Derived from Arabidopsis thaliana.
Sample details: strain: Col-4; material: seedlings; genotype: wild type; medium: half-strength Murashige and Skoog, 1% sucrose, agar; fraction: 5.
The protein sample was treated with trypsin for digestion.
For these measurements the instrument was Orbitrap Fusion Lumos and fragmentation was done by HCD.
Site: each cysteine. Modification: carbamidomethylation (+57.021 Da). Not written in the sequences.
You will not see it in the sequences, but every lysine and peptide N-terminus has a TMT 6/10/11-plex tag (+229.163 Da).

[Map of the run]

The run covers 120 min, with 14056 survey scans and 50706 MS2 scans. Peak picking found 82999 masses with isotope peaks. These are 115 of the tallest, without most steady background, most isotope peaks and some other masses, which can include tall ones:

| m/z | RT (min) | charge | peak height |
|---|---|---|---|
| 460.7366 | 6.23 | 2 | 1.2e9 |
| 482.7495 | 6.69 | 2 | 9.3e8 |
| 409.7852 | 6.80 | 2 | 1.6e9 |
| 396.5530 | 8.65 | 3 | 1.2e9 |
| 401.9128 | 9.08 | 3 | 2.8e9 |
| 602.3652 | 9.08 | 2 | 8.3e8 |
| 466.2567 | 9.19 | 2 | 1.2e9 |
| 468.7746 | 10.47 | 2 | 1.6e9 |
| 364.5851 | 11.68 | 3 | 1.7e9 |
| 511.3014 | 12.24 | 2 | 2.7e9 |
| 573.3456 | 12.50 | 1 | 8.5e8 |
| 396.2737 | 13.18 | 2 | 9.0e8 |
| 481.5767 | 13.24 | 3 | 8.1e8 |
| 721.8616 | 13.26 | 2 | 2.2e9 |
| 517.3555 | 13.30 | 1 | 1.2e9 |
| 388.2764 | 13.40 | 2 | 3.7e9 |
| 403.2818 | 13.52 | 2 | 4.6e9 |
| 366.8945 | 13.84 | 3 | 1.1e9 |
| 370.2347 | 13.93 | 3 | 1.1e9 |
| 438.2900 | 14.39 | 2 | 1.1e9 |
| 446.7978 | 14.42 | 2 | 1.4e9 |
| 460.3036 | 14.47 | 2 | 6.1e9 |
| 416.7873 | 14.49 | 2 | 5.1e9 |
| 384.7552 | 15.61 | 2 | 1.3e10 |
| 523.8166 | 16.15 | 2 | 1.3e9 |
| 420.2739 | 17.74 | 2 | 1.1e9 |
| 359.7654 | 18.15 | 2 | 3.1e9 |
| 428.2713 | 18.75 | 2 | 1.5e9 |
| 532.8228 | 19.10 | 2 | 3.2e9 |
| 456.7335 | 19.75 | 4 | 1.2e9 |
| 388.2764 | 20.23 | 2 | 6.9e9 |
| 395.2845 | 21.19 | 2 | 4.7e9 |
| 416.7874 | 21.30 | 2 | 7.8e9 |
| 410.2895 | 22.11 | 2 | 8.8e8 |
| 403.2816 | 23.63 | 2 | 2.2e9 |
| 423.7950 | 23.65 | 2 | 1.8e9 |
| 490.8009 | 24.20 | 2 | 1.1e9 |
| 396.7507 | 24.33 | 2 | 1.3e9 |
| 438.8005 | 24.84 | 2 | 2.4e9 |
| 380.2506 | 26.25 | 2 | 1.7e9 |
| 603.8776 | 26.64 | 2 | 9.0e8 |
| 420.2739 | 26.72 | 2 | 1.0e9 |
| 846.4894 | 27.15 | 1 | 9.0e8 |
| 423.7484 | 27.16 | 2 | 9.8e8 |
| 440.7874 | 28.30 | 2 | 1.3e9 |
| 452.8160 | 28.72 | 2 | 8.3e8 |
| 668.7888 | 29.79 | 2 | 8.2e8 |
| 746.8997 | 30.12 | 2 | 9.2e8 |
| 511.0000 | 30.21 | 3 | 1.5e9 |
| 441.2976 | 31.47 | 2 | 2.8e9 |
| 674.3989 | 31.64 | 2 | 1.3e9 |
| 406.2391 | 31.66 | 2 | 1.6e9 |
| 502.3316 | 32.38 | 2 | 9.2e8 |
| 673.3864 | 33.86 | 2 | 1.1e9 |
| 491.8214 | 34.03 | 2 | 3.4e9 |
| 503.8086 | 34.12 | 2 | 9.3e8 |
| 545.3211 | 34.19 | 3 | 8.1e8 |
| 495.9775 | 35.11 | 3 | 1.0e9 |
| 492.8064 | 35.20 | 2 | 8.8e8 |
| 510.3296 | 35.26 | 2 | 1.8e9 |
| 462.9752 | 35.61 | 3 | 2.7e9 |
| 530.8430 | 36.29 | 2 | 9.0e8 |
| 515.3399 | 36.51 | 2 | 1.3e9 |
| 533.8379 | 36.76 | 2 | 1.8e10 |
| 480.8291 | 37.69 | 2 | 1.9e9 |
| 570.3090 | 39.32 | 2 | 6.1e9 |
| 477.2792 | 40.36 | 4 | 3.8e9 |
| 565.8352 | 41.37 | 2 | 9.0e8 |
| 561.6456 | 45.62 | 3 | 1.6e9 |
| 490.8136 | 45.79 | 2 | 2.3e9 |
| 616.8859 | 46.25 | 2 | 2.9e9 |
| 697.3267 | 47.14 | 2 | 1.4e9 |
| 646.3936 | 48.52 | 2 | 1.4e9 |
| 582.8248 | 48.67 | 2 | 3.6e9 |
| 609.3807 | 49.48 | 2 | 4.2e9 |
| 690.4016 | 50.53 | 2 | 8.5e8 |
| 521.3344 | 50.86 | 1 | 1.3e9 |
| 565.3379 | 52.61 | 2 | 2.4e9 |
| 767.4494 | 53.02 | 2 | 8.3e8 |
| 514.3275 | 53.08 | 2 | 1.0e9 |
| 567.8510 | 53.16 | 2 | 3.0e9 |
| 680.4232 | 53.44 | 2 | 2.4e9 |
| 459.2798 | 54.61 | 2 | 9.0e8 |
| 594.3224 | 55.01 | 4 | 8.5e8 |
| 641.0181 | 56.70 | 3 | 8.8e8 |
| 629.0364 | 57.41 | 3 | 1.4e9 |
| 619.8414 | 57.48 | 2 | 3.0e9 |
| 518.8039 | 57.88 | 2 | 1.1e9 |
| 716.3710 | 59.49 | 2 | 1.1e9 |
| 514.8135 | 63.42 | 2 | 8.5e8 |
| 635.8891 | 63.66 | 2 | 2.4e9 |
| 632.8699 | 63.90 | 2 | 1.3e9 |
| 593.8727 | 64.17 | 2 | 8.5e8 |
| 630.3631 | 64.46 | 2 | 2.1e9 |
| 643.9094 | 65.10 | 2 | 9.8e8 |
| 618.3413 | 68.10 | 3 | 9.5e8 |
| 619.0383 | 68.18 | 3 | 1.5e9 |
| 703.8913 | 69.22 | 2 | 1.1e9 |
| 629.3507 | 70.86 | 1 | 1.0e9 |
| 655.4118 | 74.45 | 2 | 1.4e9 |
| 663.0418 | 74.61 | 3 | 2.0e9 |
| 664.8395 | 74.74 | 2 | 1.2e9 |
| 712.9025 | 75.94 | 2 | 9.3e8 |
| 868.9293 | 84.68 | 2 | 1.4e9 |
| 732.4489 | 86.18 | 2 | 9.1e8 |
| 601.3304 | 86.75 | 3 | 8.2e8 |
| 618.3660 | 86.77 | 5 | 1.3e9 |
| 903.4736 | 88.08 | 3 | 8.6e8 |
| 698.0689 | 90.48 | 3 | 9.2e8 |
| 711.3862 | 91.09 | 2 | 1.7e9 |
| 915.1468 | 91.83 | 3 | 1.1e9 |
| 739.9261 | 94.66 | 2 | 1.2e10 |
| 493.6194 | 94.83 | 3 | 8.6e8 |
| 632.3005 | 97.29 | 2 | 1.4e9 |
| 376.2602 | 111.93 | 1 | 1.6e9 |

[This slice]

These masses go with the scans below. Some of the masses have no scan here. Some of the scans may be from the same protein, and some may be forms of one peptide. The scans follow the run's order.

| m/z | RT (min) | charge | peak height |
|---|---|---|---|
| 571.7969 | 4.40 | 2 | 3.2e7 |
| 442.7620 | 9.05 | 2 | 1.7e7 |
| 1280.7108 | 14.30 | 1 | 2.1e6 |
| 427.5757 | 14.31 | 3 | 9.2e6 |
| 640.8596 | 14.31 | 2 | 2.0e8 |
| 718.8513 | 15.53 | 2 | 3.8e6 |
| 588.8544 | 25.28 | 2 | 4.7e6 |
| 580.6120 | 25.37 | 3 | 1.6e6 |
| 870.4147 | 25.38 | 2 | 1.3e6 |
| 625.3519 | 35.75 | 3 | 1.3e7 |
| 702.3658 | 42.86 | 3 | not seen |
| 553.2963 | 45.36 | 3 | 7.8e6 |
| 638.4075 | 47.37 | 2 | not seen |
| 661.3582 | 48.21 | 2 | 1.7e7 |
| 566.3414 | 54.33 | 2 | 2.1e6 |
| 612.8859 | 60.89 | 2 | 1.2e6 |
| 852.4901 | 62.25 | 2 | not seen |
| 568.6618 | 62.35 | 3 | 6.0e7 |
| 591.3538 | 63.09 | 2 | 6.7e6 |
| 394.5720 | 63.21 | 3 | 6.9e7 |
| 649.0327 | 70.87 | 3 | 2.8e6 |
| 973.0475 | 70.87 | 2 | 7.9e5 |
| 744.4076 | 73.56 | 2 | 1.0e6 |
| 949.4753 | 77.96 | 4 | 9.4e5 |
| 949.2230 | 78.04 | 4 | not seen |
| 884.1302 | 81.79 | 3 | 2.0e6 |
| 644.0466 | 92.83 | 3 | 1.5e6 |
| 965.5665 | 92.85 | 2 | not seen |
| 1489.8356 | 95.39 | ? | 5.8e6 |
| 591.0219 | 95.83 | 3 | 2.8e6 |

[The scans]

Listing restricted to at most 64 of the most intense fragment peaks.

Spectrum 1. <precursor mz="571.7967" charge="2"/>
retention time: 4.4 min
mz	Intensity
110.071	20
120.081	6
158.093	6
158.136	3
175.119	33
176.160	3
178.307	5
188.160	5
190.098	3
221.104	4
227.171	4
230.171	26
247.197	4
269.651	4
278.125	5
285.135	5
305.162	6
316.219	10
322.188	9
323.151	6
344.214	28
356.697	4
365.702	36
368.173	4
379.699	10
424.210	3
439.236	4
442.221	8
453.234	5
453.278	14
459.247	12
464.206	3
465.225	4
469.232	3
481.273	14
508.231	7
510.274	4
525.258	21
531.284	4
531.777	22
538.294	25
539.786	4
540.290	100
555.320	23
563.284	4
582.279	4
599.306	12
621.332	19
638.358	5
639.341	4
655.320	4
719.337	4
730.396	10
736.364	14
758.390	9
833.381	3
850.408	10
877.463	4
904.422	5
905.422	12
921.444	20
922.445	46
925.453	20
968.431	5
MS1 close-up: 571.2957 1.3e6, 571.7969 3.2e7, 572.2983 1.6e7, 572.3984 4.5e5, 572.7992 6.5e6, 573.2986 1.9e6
Best candidate: unknown

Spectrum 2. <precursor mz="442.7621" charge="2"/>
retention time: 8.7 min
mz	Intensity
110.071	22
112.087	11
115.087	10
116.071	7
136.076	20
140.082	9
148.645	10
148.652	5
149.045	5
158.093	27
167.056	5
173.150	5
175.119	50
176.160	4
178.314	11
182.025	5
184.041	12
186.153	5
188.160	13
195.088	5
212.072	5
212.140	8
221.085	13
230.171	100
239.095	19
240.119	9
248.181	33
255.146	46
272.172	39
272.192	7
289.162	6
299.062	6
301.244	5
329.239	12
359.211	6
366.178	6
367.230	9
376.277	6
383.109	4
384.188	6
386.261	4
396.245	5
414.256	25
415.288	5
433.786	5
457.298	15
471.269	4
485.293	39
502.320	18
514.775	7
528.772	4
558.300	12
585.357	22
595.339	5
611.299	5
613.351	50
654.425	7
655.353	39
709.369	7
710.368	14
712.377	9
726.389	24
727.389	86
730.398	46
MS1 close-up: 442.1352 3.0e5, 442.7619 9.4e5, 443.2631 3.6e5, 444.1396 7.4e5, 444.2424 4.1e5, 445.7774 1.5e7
Best candidate: unknown

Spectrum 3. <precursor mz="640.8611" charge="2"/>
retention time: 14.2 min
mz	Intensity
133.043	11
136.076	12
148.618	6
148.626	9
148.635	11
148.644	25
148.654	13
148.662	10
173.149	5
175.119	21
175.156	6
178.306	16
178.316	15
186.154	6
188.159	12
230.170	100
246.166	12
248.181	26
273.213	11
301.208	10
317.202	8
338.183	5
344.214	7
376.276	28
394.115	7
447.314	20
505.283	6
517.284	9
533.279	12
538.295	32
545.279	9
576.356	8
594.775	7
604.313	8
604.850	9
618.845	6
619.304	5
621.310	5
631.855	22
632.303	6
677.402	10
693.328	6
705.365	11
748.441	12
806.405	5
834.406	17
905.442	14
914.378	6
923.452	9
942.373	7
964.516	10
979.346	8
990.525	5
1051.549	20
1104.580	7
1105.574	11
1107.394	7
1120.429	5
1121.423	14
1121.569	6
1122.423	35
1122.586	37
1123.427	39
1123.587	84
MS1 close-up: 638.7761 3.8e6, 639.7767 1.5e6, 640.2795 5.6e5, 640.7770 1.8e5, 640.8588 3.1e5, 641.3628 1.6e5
Best candidate: SSEATEAK - fairly high, 90%
From: hypothetical protein (AT9943_LOCUS759, A0A5S9TFP6)
Peak identities: 230.17 tag ion, 317.20 b1, 376.28 y1, 447.31 y2, 505.28 a3, 533.28 b3, 576.36 y3, 604.31 b4, 631.86 prec-H2O 2+, 677.40 y4, 705.37 b5, 748.44 y5, 806.41 a6, 834.41 b6, 905.44 b7, 964.52 y7

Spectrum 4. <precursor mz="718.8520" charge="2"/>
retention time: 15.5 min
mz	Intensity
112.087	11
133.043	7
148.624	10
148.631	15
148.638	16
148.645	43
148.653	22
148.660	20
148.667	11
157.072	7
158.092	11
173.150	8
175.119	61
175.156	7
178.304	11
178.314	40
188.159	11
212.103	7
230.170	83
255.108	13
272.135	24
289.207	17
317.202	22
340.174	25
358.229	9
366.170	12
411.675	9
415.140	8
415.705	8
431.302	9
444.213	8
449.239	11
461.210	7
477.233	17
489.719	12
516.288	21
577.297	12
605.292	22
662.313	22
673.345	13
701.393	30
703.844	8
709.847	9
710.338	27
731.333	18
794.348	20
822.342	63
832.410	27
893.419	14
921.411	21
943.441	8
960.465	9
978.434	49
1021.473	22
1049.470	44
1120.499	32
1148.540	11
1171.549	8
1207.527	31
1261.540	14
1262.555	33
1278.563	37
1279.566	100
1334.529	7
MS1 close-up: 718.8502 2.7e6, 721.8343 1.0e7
Best candidate: SCQGCVGAVNR - high, 99%
From: Copper transport protein CCH (CCH, O82089)
Peak identities: 112.09 imm. R-NH3, 133.04 imm. C(cam), 158.09 y1-NH3, 175.12 y1, 230.17 tag ion, 272.14 y2-NH3, 289.21 a1, 317.20 b1, 449.24 a2, 477.23 b2, 516.29 y5, 577.30 a3, 605.29 b3, 662.31 b4, 709.85 prec-H2O 2+, 710.34 prec-NH3 2+, 794.35 a5, 822.34 b5, 832.41 y8, 893.42 a6, 921.41 b6, 943.44 y9-NH3, 960.47 y9, 978.43 b7, 1021.47 a8, 1049.47 b8, 1120.50 y10, 1148.54 b9

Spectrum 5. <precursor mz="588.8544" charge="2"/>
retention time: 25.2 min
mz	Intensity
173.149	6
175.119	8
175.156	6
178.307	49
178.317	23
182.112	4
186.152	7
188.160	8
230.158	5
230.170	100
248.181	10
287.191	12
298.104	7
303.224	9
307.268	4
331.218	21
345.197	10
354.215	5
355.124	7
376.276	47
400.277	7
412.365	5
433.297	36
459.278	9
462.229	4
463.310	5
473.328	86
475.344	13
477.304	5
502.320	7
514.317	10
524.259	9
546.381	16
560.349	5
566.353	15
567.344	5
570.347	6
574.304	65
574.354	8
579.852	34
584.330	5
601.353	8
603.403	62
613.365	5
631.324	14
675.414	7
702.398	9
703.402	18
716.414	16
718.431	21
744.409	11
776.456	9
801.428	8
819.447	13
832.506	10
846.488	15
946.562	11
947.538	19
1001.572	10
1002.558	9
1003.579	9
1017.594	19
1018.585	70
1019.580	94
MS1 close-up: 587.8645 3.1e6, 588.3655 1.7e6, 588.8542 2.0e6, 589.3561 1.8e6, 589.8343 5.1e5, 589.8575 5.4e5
Best candidate: TQN(deam)GIGK - high, 99%
From: Protein EMSY-LIKE 3 (EML3, F4K2F0)
Peak identities: 230.17 tag ion, 303.22 a1, 331.22 b1, 376.28 y1, 433.30 y2, 459.28 b2, 546.38 y3, 574.30 b3, 579.85 prec-H2O 2+, 603.40 y4, 631.32 b4, 716.41 a5, 718.43 y5, 744.41 b5, 801.43 b6, 846.49 y6

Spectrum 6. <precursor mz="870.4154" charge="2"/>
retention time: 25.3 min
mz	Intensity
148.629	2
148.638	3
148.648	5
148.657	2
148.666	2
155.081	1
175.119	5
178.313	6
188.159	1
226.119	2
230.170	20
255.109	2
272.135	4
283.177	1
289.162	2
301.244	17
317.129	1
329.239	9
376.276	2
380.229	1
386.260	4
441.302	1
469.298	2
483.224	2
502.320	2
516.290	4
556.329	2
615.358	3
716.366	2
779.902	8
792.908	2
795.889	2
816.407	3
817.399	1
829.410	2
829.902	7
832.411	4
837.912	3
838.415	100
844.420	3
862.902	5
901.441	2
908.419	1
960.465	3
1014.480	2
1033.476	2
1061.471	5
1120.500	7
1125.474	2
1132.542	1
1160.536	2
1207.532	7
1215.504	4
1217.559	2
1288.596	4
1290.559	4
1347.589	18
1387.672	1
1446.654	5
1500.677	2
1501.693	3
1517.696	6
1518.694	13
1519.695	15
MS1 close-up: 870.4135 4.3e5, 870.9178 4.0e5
Compared with scan 4, the neutral mass is about 303.13 Da heavier. Recurring here: scan 4's y1, y5, y8, y9 and y10. Shifted by that mass: scan 4's b3 to 908.42 (b6 here), b5 to 1125.47 (b8 here).
Best candidate: VGM(ox)SCQGCVGAVNR - high, 99%
From: Copper transport protein CCH (CCH, O82089)
Peak identities: 175.12 y1, 230.17 tag ion, 272.14 y2-NH3, 289.16 y2, 301.24 a1, 329.24 b1, 386.26 b2, 469.30 b3-CH4SO, 516.29 y5, 556.33 b4-CH4SO, 615.36 y6, 832.41 y8, 838.42 prec-CH4SO 2+, 844.42 b6-CH4SO, 901.44 b7-CH4SO, 908.42 b6, 960.47 y9, 1061.47 b8-CH4SO, 1120.50 y10, 1125.47 b8, 1160.54 b9-CH4SO, 1207.53 y11, 1217.56 b10-CH4SO, 1288.60 b11-CH4SO, 1347.59 y13-CH4SO, 1387.67 b12-CH4SO

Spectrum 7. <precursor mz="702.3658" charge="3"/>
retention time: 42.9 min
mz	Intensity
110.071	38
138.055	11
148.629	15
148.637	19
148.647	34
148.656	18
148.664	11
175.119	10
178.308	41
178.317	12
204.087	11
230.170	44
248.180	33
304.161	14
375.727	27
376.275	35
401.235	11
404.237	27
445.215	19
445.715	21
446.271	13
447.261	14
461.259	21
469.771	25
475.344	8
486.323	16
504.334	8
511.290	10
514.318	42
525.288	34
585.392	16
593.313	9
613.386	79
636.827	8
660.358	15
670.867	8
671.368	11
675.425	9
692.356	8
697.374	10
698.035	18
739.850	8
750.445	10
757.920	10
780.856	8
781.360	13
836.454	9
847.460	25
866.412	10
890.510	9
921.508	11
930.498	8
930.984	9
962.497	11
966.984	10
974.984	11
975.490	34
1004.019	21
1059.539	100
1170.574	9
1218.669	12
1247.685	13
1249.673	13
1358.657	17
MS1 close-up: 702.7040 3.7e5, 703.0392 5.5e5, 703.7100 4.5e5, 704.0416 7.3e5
Best candidate: unknown

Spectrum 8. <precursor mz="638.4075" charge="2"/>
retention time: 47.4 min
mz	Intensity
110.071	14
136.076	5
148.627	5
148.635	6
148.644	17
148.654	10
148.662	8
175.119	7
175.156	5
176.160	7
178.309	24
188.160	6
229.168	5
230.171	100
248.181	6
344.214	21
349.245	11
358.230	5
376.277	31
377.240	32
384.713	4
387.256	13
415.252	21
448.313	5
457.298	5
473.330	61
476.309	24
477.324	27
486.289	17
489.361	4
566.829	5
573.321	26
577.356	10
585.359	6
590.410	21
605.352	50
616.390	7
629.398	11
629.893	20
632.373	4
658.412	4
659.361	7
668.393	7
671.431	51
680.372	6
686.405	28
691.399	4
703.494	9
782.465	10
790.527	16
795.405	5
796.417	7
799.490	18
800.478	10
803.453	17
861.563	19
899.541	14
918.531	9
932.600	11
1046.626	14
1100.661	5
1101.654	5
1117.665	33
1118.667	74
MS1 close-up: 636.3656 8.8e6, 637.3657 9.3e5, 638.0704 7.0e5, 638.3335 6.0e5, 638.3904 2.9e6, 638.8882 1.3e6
Best candidate: NAASIITK - high, 99%
From: Translation initiation factor eIF2B subunit epsilon (At2g34970, O64760)
Peak identities: 230.17 tag ion, 344.21 b1, 376.28 y1, 387.26 a2, 415.25 b2, 477.32 y2, 486.29 b3, 573.32 b4, 590.41 y3, 629.40 prec-H2O 2+, 629.89 prec-NH3 2+, 658.41 a5, 668.39 b5-H2O, 686.41 b5, 703.49 y4, 782.47 b6-NH3, 790.53 y5, 799.49 b6, 861.56 y6, 932.60 y7
Apparently also in the isolation window: FVEPTPK (2+), giving 473.33 y2, 476.31 b2, 605.35 b3, 671.43 y4, 800.48 y5, 803.45 b5, 899.54 y6

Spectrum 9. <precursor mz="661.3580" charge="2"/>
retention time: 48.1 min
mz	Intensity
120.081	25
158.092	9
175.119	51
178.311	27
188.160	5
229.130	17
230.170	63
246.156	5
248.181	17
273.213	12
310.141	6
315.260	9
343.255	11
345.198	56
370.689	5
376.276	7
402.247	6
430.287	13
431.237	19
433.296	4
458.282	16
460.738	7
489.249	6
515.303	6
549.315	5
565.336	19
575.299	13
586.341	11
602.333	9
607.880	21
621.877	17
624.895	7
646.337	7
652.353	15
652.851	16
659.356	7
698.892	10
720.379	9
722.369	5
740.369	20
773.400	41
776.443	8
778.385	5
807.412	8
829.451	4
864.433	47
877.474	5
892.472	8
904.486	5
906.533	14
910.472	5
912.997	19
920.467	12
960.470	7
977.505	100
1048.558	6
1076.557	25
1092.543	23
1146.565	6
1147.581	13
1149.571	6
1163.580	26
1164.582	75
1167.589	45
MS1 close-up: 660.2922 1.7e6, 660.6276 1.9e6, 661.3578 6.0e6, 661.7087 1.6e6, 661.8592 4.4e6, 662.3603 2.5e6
Best candidate: DIGSGNFGVAR - high, 99%
From: Serine/threonine-protein kinase SRK2D (SRK2D, Q39192) (or a close relative)
Peak identities: 120.08 imm. F, 158.09 y1-NH3, 175.12 y1, 229.13 y2-NH3, 230.17 tag ion, 246.16 y2, 345.20 b1, 402.25 y4, 430.29 a2, 458.28 b2, 515.30 b3, 549.32 y5, 602.33 b4, 646.34 y6-NH3, 652.35 prec-H2O 2+, 652.85 prec-H2O 2+ iso1, 659.36 b5, 720.38 y7, 773.40 b6, 807.41 y8, 864.43 y9, 892.47 a7, 920.47 b7, 960.47 b8-NH3, 1048.56 a9, 1076.56 b9

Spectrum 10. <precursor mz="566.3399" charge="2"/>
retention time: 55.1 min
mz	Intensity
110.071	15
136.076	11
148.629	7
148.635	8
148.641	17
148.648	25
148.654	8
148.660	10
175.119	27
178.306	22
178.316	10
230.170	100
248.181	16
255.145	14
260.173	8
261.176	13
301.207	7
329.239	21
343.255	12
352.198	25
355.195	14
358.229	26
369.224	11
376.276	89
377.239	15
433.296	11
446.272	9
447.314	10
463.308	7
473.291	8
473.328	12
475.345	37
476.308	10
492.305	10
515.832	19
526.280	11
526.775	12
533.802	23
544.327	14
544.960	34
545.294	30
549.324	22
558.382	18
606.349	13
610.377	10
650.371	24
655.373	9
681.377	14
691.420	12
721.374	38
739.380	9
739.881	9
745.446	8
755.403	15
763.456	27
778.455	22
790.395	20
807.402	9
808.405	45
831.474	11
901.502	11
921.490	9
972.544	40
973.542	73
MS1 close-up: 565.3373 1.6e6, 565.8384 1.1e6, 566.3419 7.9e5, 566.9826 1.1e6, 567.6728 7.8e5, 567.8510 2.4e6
Best candidate: ATFTLPPR - fairly high, 90%
From: Serine/arginine-rich splicing factor SR45 (SR45, Q9SEE9)
Peak identities: 175.12 y1, 230.17 tag ion, 255.15 y2-NH3, 301.21 b1, 352.20 y3-NH3, 369.22 y3, 549.32 b3, 650.37 b4, 745.45 b5-H2O, 763.46 b5, 831.47 y7
Apparently also in the isolation window: VYNDSISSEVK (3+), giving 376.28 y1, 475.35 y2, 492.31 b2, 606.35 b3, 691.42 y4, 721.37 b4, 778.46 y5, 808.41 b5, 921.49 b6

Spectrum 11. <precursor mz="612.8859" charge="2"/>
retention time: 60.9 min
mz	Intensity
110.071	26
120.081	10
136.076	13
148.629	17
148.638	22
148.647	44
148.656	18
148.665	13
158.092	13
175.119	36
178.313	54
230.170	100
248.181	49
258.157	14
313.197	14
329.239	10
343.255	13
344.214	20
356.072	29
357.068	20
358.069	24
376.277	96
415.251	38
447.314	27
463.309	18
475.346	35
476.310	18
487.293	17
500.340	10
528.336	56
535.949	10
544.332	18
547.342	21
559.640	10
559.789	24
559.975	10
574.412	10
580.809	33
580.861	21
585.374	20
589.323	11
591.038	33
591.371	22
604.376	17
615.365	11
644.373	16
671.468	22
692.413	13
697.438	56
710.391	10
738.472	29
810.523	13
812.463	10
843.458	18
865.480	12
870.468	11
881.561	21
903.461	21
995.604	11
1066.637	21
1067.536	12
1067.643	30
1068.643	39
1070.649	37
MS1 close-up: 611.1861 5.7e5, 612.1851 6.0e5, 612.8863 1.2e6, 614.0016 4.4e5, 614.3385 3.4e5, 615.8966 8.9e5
Best candidate: NAIPILAAGR - high, 98%
From: DEAD-box ATP-dependent RNA helicase 52 (RH52, Q9M2F9)
Peak identities: 158.09 y1-NH3, 175.12 y1, 230.17 tag ion, 344.21 b1, 415.25 b2, 500.34 a3, 528.34 b3, 604.38 prec-NH3 2+, 697.44 y7, 738.47 b5, 810.52 y8, 881.56 y9

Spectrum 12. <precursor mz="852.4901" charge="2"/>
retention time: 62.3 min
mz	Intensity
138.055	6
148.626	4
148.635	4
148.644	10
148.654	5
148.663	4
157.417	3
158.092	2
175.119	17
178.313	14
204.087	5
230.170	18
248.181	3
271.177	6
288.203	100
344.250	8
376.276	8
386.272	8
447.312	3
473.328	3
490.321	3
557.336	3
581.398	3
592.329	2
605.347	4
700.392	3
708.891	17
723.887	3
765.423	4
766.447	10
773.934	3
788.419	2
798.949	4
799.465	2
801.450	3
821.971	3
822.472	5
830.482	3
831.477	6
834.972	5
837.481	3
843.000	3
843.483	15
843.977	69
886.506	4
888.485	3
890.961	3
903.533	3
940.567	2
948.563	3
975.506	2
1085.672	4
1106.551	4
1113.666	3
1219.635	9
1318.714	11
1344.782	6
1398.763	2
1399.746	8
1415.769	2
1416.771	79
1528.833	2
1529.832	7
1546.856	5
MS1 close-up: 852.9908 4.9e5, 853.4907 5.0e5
Best candidate: RVIMSSPLSTDLR - high, 99%
From: Large ribosomal subunit protein uL24z (RPL26A, P51414)
Peak identities: 158.09 y1-NH3, 175.12 y1, 230.17 tag ion, 271.18 y2-NH3, 288.20 y2, 386.27 b1, 557.34 b8 2+, 581.40 b3-NH3, 708.89 b11 2+, 799.47 b5-NH3, 801.45 y7, 843.48 prec-H2O 2+, 843.98 prec-NH3 2+, 886.51 b6-NH3, 888.49 y8, 903.53 b6, 975.51 y9, 1085.67 a8, 1106.55 y10, 1113.67 b8, 1219.64 y11, 1318.71 y12, 1398.76 b11-H2O, 1399.75 b11-NH3, 1416.77 b11

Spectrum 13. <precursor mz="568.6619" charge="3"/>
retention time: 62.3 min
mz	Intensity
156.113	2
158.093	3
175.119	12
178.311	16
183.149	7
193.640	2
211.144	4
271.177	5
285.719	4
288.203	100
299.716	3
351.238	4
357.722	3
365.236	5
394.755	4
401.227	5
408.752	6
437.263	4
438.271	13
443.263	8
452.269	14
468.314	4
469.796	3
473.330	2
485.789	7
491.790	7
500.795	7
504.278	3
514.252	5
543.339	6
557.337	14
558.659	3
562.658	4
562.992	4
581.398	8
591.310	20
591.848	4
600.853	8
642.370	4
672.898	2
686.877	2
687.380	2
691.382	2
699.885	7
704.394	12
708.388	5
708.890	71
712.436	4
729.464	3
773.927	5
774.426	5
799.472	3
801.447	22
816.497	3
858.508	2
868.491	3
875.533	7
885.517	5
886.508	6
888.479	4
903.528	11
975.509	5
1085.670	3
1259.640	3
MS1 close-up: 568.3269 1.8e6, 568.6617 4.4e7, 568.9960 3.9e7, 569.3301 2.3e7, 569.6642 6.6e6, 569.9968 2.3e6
Same neutral mass as scan 12, at another charge and at about the same time. The peaks in common include that scan's b6, b8 2+, b11 2+, y1, y2, y7, y8 and y9.
Best candidate: RVIMSSPLSTDLR - high, 99%
From: Large ribosomal subunit protein uL24z (RPL26A, P51414)
Peak identities: 158.09 y1-NH3, 175.12 y1, 183.15 PL-CO internal, 193.64 b1 2+, 211.14 PL internal, 271.18 y2-NH3, 288.20 y2, 299.72 b3 2+, 365.24 b4 2+, 401.23 y7 2+, 408.75 b5 2+, 443.26 b6-H2O 2+, 452.27 b6 2+, 468.31 b2-NH3, 491.79 b7-H2O 2+, 500.80 b7 2+, 504.28 y4, 514.25 PLSTD internal, 557.34 b8 2+, 562.66 prec-H2O 3+, 562.99 prec-H2O 3+ iso1, 581.40 b3-NH3, 591.31 y5, 591.85 b9-H2O 2+, 600.85 b9 2+, 642.37 b10-H2O 2+, 699.89 b11-H2O 2+, 704.39 y6, 708.89 b11 2+, 712.44 b4-NH3, 729.46 b4, 799.47 b5-NH3, 801.45 y7, 816.50 b5, 875.53 a6, 885.52 b6-H2O, 886.51 b6-NH3, 888.48 y8, 903.53 b6, 975.51 y9

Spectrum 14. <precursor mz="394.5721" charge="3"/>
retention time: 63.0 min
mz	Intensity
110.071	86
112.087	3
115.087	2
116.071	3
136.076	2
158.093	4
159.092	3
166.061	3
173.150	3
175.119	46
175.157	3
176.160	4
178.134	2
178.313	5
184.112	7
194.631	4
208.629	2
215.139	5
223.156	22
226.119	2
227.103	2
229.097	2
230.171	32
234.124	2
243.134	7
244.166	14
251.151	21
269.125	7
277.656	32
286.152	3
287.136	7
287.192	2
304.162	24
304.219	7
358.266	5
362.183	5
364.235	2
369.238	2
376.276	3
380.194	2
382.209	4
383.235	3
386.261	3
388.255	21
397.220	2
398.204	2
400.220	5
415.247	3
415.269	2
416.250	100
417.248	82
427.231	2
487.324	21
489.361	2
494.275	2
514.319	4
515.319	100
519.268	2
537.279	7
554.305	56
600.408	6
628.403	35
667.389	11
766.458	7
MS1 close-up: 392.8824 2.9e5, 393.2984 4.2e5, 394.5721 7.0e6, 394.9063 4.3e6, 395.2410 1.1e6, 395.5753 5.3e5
Best candidate: WVIHIER - high, 99%
From: Large ribosomal subunit protein uL24z (RPL26A, P51414) (or a close relative)
Peak identities: 110.07 imm. H, 112.09 imm. R-NH3, 158.09 y1-NH3, 159.09 imm. W, 175.12 y1, 215.14 IE-CO internal, 223.16 IH-CO internal, 230.17 tag ion, 243.13 IE internal, 251.15 IH internal, 277.66 y4 2+, 286.15 y2-H2O, 287.14 y2-NH3, 304.16 y2, 362.18 HIE-H2O internal, 364.24 IHI internal, 380.19 HIE internal, 383.24 b4 2+, 388.26 a1, 400.22 y3-NH3, 416.25 b1, 417.25 y3, 487.32 a2, 515.32 b2, 537.28 y4-NH3, 554.31 y4, 600.41 a3, 628.40 b3, 667.39 y5, 766.46 y6

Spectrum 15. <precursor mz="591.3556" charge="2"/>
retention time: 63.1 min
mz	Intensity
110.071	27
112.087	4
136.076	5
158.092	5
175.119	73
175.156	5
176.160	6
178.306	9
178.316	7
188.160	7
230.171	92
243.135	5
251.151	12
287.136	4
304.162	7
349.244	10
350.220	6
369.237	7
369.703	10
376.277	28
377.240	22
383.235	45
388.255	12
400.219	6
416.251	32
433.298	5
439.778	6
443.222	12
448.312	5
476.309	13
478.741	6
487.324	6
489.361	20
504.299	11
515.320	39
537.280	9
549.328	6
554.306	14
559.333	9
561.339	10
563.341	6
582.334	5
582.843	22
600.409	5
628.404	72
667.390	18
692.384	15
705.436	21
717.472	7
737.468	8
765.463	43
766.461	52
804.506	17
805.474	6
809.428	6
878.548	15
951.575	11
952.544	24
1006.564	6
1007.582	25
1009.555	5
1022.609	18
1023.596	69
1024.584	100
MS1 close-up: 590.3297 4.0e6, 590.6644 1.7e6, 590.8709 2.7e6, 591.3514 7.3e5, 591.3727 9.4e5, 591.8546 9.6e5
Same neutral mass as scan 14, in a different charge state and at about the same time. Shared peaks include that scan's b2, b3, b4 2+, y1, y2, y4, y5 and y6.
Best candidate: WVIHIER - high, 99%
From: Large ribosomal subunit protein uL24z (RPL26A, P51414) (or a close relative)
Peak identities: 110.07 imm. H, 112.09 imm. R-NH3, 158.09 y1-NH3, 175.12 y1, 230.17 tag ion, 243.14 IE internal, 251.15 IH internal, 287.14 y2-NH3, 304.16 y2, 350.22 VIH internal, 383.24 b4 2+, 388.26 a1, 400.22 y3-NH3, 416.25 b1, 439.78 b5 2+, 487.32 a2, 504.30 b6 2+, 515.32 b2, 537.28 y4-NH3, 554.31 y4, 582.84 prec-NH3 2+, 600.41 a3, 628.40 b3, 667.39 y5, 737.47 a4, 765.46 b4, 766.46 y6, 878.55 b5, 1007.58 b6

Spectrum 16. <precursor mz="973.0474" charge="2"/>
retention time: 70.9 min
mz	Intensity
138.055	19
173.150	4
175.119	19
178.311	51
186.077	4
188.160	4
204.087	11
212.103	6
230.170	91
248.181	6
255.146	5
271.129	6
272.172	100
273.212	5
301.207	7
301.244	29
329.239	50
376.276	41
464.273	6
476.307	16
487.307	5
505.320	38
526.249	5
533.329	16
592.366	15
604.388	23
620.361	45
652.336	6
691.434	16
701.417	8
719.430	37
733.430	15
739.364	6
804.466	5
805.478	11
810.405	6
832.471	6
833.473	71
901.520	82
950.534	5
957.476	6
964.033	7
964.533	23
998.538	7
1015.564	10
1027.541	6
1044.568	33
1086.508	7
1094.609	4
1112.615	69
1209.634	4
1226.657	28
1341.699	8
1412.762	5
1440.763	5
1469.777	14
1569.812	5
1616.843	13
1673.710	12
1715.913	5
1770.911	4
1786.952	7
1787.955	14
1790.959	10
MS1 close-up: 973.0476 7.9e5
Best candidate: VFGSVNPNPAEVEK - high, 99%
From: Protein EMSY-LIKE 3 (EML3, F4K2F0)
Peak identities: 212.10 NP internal, 230.17 tag ion, 301.24 a1, 329.24 b1, 376.28 y1, 476.31 b2, 487.31 y2-H2O, 505.32 y2, 526.25 PAEVE internal, 533.33 b3, 592.37 a4, 604.39 y3, 620.36 b4, 691.43 a5, 701.42 b5-H2O, 719.43 b5, 733.43 y4, 804.47 y5, 805.48 a6, 833.47 b6, 901.52 y6, 964.03 prec-H2O 2+, 964.53 prec-NH3 2+, 998.54 y7-NH3, 1015.56 y7, 1027.54 b8-NH3, 1044.57 b8, 1094.61 y8-H2O, 1112.62 y8, 1209.63 y9-NH3, 1226.66 y9, 1341.70 b11, 1412.76 y11, 1440.76 b12, 1469.78 y12, 1569.81 b13, 1616.84 y13

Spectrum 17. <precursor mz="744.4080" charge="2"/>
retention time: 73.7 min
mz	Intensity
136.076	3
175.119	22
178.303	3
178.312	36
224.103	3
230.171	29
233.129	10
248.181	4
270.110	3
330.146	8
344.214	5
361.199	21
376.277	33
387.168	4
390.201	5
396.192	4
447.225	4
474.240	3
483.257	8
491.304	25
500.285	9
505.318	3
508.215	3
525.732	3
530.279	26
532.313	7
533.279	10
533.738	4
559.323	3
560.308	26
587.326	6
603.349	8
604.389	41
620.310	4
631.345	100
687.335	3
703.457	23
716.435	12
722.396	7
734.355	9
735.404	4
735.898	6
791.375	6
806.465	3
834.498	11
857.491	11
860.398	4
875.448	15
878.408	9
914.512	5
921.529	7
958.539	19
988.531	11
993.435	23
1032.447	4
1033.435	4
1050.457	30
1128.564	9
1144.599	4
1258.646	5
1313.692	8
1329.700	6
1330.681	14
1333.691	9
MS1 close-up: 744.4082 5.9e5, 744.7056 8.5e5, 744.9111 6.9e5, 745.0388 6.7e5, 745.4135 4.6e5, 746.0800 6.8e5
Best candidate: NADTPFLPLDR - high, 99%
From: hypothetical protein (AT9943_LOCUS12928, A0A7G2EV96)
Peak identities: 175.12 y1, 230.17 tag ion, 344.21 b1, 483.26 y4-NH3, 500.29 y4, 530.28 b3, 735.40 prec-H2O 2+, 735.90 prec-NH3 2+, 857.49 y7, 875.45 b6, 958.54 y8, 988.53 b7, 1144.60 y10, 1313.69 b10
Apparently also in the isolation window: TSDSNGSDGPYSMVLDK (3+), giving 376.28 y1, 491.30 y2, 533.28 b3, 604.39 y3, 620.31 b4, 703.46 y4, 734.36 b5, 791.38 b6, 834.50 y5, 878.41 b7, 921.53 y6, 993.44 b8, 1050.46 b9

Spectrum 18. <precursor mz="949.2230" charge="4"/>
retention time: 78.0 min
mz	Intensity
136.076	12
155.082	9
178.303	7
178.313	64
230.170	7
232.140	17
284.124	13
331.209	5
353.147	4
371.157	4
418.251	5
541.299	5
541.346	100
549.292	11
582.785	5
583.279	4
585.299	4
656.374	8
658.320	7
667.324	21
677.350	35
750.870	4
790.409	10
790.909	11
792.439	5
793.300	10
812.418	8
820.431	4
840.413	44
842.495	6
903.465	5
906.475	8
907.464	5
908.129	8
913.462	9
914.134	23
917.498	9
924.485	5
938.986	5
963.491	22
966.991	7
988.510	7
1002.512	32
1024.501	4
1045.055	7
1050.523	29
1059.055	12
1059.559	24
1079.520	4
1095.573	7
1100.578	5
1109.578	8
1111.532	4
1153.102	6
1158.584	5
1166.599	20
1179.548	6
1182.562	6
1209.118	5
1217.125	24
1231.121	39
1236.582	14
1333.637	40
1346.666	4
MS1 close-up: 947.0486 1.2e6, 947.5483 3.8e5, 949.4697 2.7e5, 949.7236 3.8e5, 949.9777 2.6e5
Best candidate: TSMQYPSTGIAGRPQAGALTNEPGESGSYDPLVGR - high, 99%
From: Protein EMSY-LIKE 3 (EML3, F4K2F0)
Peak identities: 136.08 imm. Y, 155.08 PG internal, 230.17 tag ion, 232.14 y2, 284.12 EPG internal, 331.21 y3, 371.16 PGES internal, 418.25 b2, 541.35 y5, 549.29 b3, 656.37 y6, 658.32 y13-H2O 2+, 667.32 y13 2+, 677.35 b4, 790.41 b13 2+, 790.91 b13 2+ iso1, 812.42 a5, 840.41 b5, 906.48 y8, 963.49 y9, 966.99 b17 2+, 1002.51 b18 2+, 1024.50 b7, 1050.52 y10, 1059.06 b19 2+, 1059.56 b19 2+ iso1, 1100.58 b20-H2O 2+, 1109.58 b20 2+, 1166.60 b21 2+, 1182.56 b9, 1231.12 b22 2+, 1236.58 y12, 1333.64 y13

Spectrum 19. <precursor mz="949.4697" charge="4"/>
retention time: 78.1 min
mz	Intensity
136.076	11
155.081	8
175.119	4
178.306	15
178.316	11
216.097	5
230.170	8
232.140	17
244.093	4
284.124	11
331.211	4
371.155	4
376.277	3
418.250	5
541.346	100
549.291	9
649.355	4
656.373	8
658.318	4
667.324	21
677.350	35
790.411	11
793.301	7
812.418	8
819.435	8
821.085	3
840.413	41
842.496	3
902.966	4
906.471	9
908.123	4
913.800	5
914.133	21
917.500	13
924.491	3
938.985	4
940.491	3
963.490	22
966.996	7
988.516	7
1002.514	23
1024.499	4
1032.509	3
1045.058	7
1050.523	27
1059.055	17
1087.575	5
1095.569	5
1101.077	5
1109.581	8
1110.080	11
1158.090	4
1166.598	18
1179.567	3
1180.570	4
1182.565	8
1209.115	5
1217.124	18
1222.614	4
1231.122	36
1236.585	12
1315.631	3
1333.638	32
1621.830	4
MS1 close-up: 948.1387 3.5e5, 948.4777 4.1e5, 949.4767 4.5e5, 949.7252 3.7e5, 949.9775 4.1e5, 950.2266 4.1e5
Best candidate: TSMQYPSTGIAGRPQAGALTNEPGESGSYDPLVGR selected as M+1 - fairly high, 95%
From: Protein EMSY-LIKE 3 (EML3, F4K2F0)
Peak identities: 136.08 imm. Y, 155.08 PG internal, 175.12 y1, 216.10 TN internal, 230.17 tag ion, 232.14 y2, 244.09 NE internal, 284.12 EPG internal, 331.21 y3, 371.16 PGES internal, 418.25 b2, 541.35 y5, 549.29 b3, 649.36 a4, 656.37 y6, 658.32 y13-H2O 2+, 667.32 y13 2+, 677.35 b4, 790.41 b13 2+, 812.42 a5, 819.44 y7, 840.41 b5, 902.97 b15 2+, 906.47 y8, 963.49 y9, 967.00 b17 2+, 1002.51 b18 2+, 1024.50 b7, 1032.51 y10-H2O, 1050.52 y10, 1059.06 b19 2+, 1109.58 b20 2+, 1110.08 b20 2+ iso1, 1158.09 b21-NH3 2+, 1166.60 b21 2+, 1179.57 y11, 1180.57 y11 iso1, 1182.57 b9, 1222.61 b22-NH3 2+, 1231.12 b22 2+, 1236.59 y12, 1315.63 y13-H2O, 1333.64 y13

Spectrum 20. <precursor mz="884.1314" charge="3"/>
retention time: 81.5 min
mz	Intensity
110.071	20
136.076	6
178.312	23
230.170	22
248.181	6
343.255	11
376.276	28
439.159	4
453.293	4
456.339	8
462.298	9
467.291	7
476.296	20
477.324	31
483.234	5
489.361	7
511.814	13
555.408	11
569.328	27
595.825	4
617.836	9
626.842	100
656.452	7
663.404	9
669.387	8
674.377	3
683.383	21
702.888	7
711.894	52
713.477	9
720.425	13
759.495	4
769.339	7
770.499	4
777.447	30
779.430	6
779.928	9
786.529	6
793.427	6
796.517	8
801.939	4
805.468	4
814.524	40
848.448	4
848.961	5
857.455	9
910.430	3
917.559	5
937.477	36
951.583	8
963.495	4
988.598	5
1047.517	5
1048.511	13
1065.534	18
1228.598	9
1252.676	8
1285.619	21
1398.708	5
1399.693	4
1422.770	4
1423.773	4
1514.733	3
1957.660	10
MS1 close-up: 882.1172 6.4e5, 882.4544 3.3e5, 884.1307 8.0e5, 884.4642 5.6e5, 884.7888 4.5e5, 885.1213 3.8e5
Best candidate: IIVTGTHADDLGYQCGGWTK - fairly high, 85% / ILVTGTHADDLGYQCGGWTK - very low, 15%
From: hypothetical protein (AT9943_LOCUS12928, A0A7G2EV96)
Peak identities for the leading candidate: 110.07 imm. H, 136.08 imm. Y, 230.17 tag ion, 343.26 b1, 376.28 y1, 439.16 HADD internal, 456.34 b2, 467.29 b7-H2O 2+, 476.30 b7 2+, 477.32 y2, 511.81 b8 2+, 555.41 b3, 569.33 b9 2+, 617.84 b10-H2O 2+, 626.84 b10 2+, 656.45 b4, 663.40 y3, 674.38 b11-H2O 2+, 683.38 b11 2+, 702.89 b12-H2O 2+, 711.89 b12 2+, 713.48 b5, 720.43 y4, 777.45 y5, 786.53 a6, 793.43 b13 2+, 796.52 b6-H2O, 814.52 b6, 848.45 b14-H2O 2+, 857.46 b14 2+, 937.48 y6, 951.58 b7, 1047.52 y7-H2O, 1048.51 y7-NH3, 1065.53 y7, 1228.60 y8, 1252.68 b10, 1285.62 y9, 1398.71 y10, 1422.77 b12, 1423.77 b12 iso1

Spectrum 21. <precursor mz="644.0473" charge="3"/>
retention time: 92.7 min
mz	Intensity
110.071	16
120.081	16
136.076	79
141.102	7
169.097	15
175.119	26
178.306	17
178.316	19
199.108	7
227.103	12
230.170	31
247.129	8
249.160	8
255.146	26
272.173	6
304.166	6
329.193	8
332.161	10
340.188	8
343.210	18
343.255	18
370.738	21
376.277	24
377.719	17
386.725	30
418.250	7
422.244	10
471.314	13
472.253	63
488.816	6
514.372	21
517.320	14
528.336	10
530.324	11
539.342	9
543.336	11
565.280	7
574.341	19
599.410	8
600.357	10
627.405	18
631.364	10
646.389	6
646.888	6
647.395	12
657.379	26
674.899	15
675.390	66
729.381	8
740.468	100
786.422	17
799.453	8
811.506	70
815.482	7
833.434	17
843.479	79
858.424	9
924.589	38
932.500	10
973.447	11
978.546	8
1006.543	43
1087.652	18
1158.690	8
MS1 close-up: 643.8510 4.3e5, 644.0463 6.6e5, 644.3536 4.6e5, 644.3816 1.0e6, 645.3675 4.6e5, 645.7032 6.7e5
Best candidate: STVGTPAYIAPEILLR - high, 99%
From: Serine/threonine-protein kinase SRK2D (SRK2D, Q39192)
Peak identities: 136.08 imm. Y, 141.10 PA-CO internal, 169.10 PA internal, 175.12 y1, 199.11 TP internal, 227.10 PE internal, 230.17 tag ion, 332.16 PAY internal, 340.19 PEI internal, 370.74 y6 2+, 418.25 b2, 514.37 y4, 517.32 b3, 574.34 b4, 647.40 a5, 657.38 b5-H2O, 675.39 b5, 740.47 y6, 811.51 y7, 815.48 a7, 843.48 b7, 924.59 y8, 978.55 a8, 1006.54 b8, 1087.65 y9, 1158.69 y10

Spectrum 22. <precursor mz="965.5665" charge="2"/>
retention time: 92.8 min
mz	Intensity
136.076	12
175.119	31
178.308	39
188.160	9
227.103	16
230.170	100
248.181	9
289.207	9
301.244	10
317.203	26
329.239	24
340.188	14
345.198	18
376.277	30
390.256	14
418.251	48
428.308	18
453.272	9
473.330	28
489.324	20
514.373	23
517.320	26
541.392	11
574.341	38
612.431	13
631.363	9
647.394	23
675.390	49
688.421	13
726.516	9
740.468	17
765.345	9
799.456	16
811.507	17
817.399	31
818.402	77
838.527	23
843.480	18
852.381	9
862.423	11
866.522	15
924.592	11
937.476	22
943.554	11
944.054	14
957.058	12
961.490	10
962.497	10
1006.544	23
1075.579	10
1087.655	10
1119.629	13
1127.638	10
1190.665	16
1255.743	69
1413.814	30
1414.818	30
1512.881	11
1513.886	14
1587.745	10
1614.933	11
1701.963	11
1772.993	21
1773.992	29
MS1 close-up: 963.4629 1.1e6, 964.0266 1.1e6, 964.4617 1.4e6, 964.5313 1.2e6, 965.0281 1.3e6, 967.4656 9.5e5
Same neutral mass as scan 21, at another charge and at about the same time. Shared peaks include scan 21's b7, b8, y1, y4, y6, y7, y8 and y9.
Best candidate: STVGTPAYIAPEILLR - high, 99%
From: Serine/threonine-protein kinase SRK2D (SRK2D, Q39192)
Peak identities: 136.08 imm. Y, 175.12 y1, 227.10 PE internal, 230.17 tag ion, 289.21 a1, 317.20 b1, 340.19 PEI internal, 390.26 a2, 418.25 b2, 453.27 PEIL internal, 489.32 a3, 514.37 y4, 517.32 b3, 574.34 b4, 647.39 a5, 675.39 b5, 740.47 y6, 811.51 y7, 843.48 b7, 924.59 y8, 957.06 prec-NH3 2+, 1006.54 b8, 1087.66 y9, 1119.63 b9, 1190.67 b10, 1255.74 y11, 1413.81 y13, 1414.82 y13 iso1, 1512.88 y14, 1513.89 y14 iso1

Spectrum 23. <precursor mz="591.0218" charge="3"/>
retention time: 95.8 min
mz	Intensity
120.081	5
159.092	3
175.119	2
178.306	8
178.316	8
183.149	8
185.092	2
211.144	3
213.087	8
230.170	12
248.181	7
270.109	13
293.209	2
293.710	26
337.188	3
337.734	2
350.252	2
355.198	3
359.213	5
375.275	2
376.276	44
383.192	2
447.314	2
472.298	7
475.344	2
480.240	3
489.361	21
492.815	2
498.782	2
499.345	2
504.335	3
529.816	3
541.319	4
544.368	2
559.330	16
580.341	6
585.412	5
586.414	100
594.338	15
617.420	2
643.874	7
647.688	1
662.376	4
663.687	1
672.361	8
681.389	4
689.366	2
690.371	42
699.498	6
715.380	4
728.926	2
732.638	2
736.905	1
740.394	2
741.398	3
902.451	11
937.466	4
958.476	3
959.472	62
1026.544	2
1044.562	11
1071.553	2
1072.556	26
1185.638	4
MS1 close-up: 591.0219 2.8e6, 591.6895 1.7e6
Best candidate: EISMPN(deam)GLLPLK - high, 98%
From: hypothetical protein (AT9943_LOCUS759, A0A5S9TFP6)
Peak identities: 183.15 LP-CO internal, 185.09 PN(deam)-CO internal, 211.14 LP internal, 213.09 PN(deam) internal, 230.17 tag ion, 270.11 PN(deam)G internal, 293.71 y3 2+, 350.25 y4 2+, 359.21 b1, 376.28 y1, 383.19 PN(deam)GL internal, 472.30 b2, 489.36 y2, 492.82 y7 2+, 541.32 b3-H2O, 559.33 b3, 586.41 y3, 662.38 a4, 672.36 b4-H2O, 690.37 b4, 699.50 y4, 902.45 b6, 959.47 b7, 1044.56 a8, 1072.56 b8, 1185.64 b9

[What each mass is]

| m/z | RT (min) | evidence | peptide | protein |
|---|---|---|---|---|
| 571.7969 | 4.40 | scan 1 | unknown | - |
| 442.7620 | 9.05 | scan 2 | unknown | - |
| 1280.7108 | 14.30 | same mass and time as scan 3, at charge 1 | SSEATEAK | hypothetical protein (A0A5S9TFP6) |
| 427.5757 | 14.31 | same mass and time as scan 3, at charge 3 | SSEATEAK | hypothetical protein (A0A5S9TFP6) |
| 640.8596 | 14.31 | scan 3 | SSEATEAK | hypothetical protein (A0A5S9TFP6) |
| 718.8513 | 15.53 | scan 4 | SCQGCVGAVNR | CCH |
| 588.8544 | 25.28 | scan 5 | TQN(deam)GIGK | EML3 |
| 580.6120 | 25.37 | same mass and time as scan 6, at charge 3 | VGM(ox)SCQGCVGAVNR | CCH |
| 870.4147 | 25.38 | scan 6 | VGM(ox)SCQGCVGAVNR | CCH |
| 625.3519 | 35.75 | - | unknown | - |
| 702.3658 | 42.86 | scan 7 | unknown | - |
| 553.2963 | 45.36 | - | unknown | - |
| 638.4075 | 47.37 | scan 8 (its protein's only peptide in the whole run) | NAASIITK | Translation initiation factor eIF2B subunit epsilon (O64760) (rests on one peptide) |
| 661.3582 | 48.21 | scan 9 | DIGSGNFGVAR | SRK2D (or a close relative) |
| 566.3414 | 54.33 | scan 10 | ATFTLPPR | SR45 |
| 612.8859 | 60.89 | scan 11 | NAIPILAAGR | RH52 |
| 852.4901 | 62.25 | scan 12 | RVIMSSPLSTDLR | RPL26A |
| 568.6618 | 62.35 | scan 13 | RVIMSSPLSTDLR | RPL26A |
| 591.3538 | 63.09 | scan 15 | WVIHIER | RPL26A (or a close relative) |
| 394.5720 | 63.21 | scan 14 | WVIHIER | RPL26A (or a close relative) |
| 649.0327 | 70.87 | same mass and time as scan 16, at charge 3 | VFGSVNPNPAEVEK | EML3 |
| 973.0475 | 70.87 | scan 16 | VFGSVNPNPAEVEK | EML3 |
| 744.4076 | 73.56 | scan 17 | NADTPFLPLDR | hypothetical protein (A0A7G2EV96) |
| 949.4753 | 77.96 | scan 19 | TSMQYPSTGIAGRPQAGALTNEPGESGSYDPLVGR selected as M+1 | EML3 |
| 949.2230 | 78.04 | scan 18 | TSMQYPSTGIAGRPQAGALTNEPGESGSYDPLVGR | EML3 |
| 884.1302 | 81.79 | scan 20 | IIVTGTHADDLGYQCGGWTK | hypothetical protein (A0A7G2EV96) |
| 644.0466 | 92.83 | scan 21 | STVGTPAYIAPEILLR | SRK2D |
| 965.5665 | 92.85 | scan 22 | STVGTPAYIAPEILLR | SRK2D |
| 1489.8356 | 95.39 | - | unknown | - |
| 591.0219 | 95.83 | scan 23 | EISMPN(deam)GLLPLK | hypothetical protein (A0A5S9TFP6) |

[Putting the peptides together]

- Scans 3 and 23: 2 peptides of hypothetical protein (AT9943_LOCUS759, A0A5S9TFP6). These scans cover residues 31-42 and 158-165 of its 180 residues.
- Scans 4 and 6: 2 peptides of Copper transport protein CCH (CCH, O82089). These scans cover residues 9-22 of its 121 residues.
- Scans 5, 16, 18 and 19: 3 peptides of Protein EMSY-LIKE 3 (EML3, F4K2F0). These scans cover residues 191-225, 327-333 and 354-367 of its 397 residues.
- Scans 9, 21 and 22: 2 peptides of Serine/threonine-protein kinase SRK2D (SRK2D, Q39192). These scans cover residues 28-38 and 177-192 of its 362 residues. 1 of the peptides could also come from a close relative.
- Scans 12, 13, 14 and 15: 2 peptides of Large ribosomal subunit protein uL24z (RPL26A, P51414). These scans cover residues 27-39 and 77-83 of its 146 residues. 1 of the peptides could also come from a close relative.
- Scans 17 and 20: 2 peptides of hypothetical protein (AT9943_LOCUS12928, A0A7G2EV96). These scans cover residues 364-374 and 1003-1022 of its 1194 residues.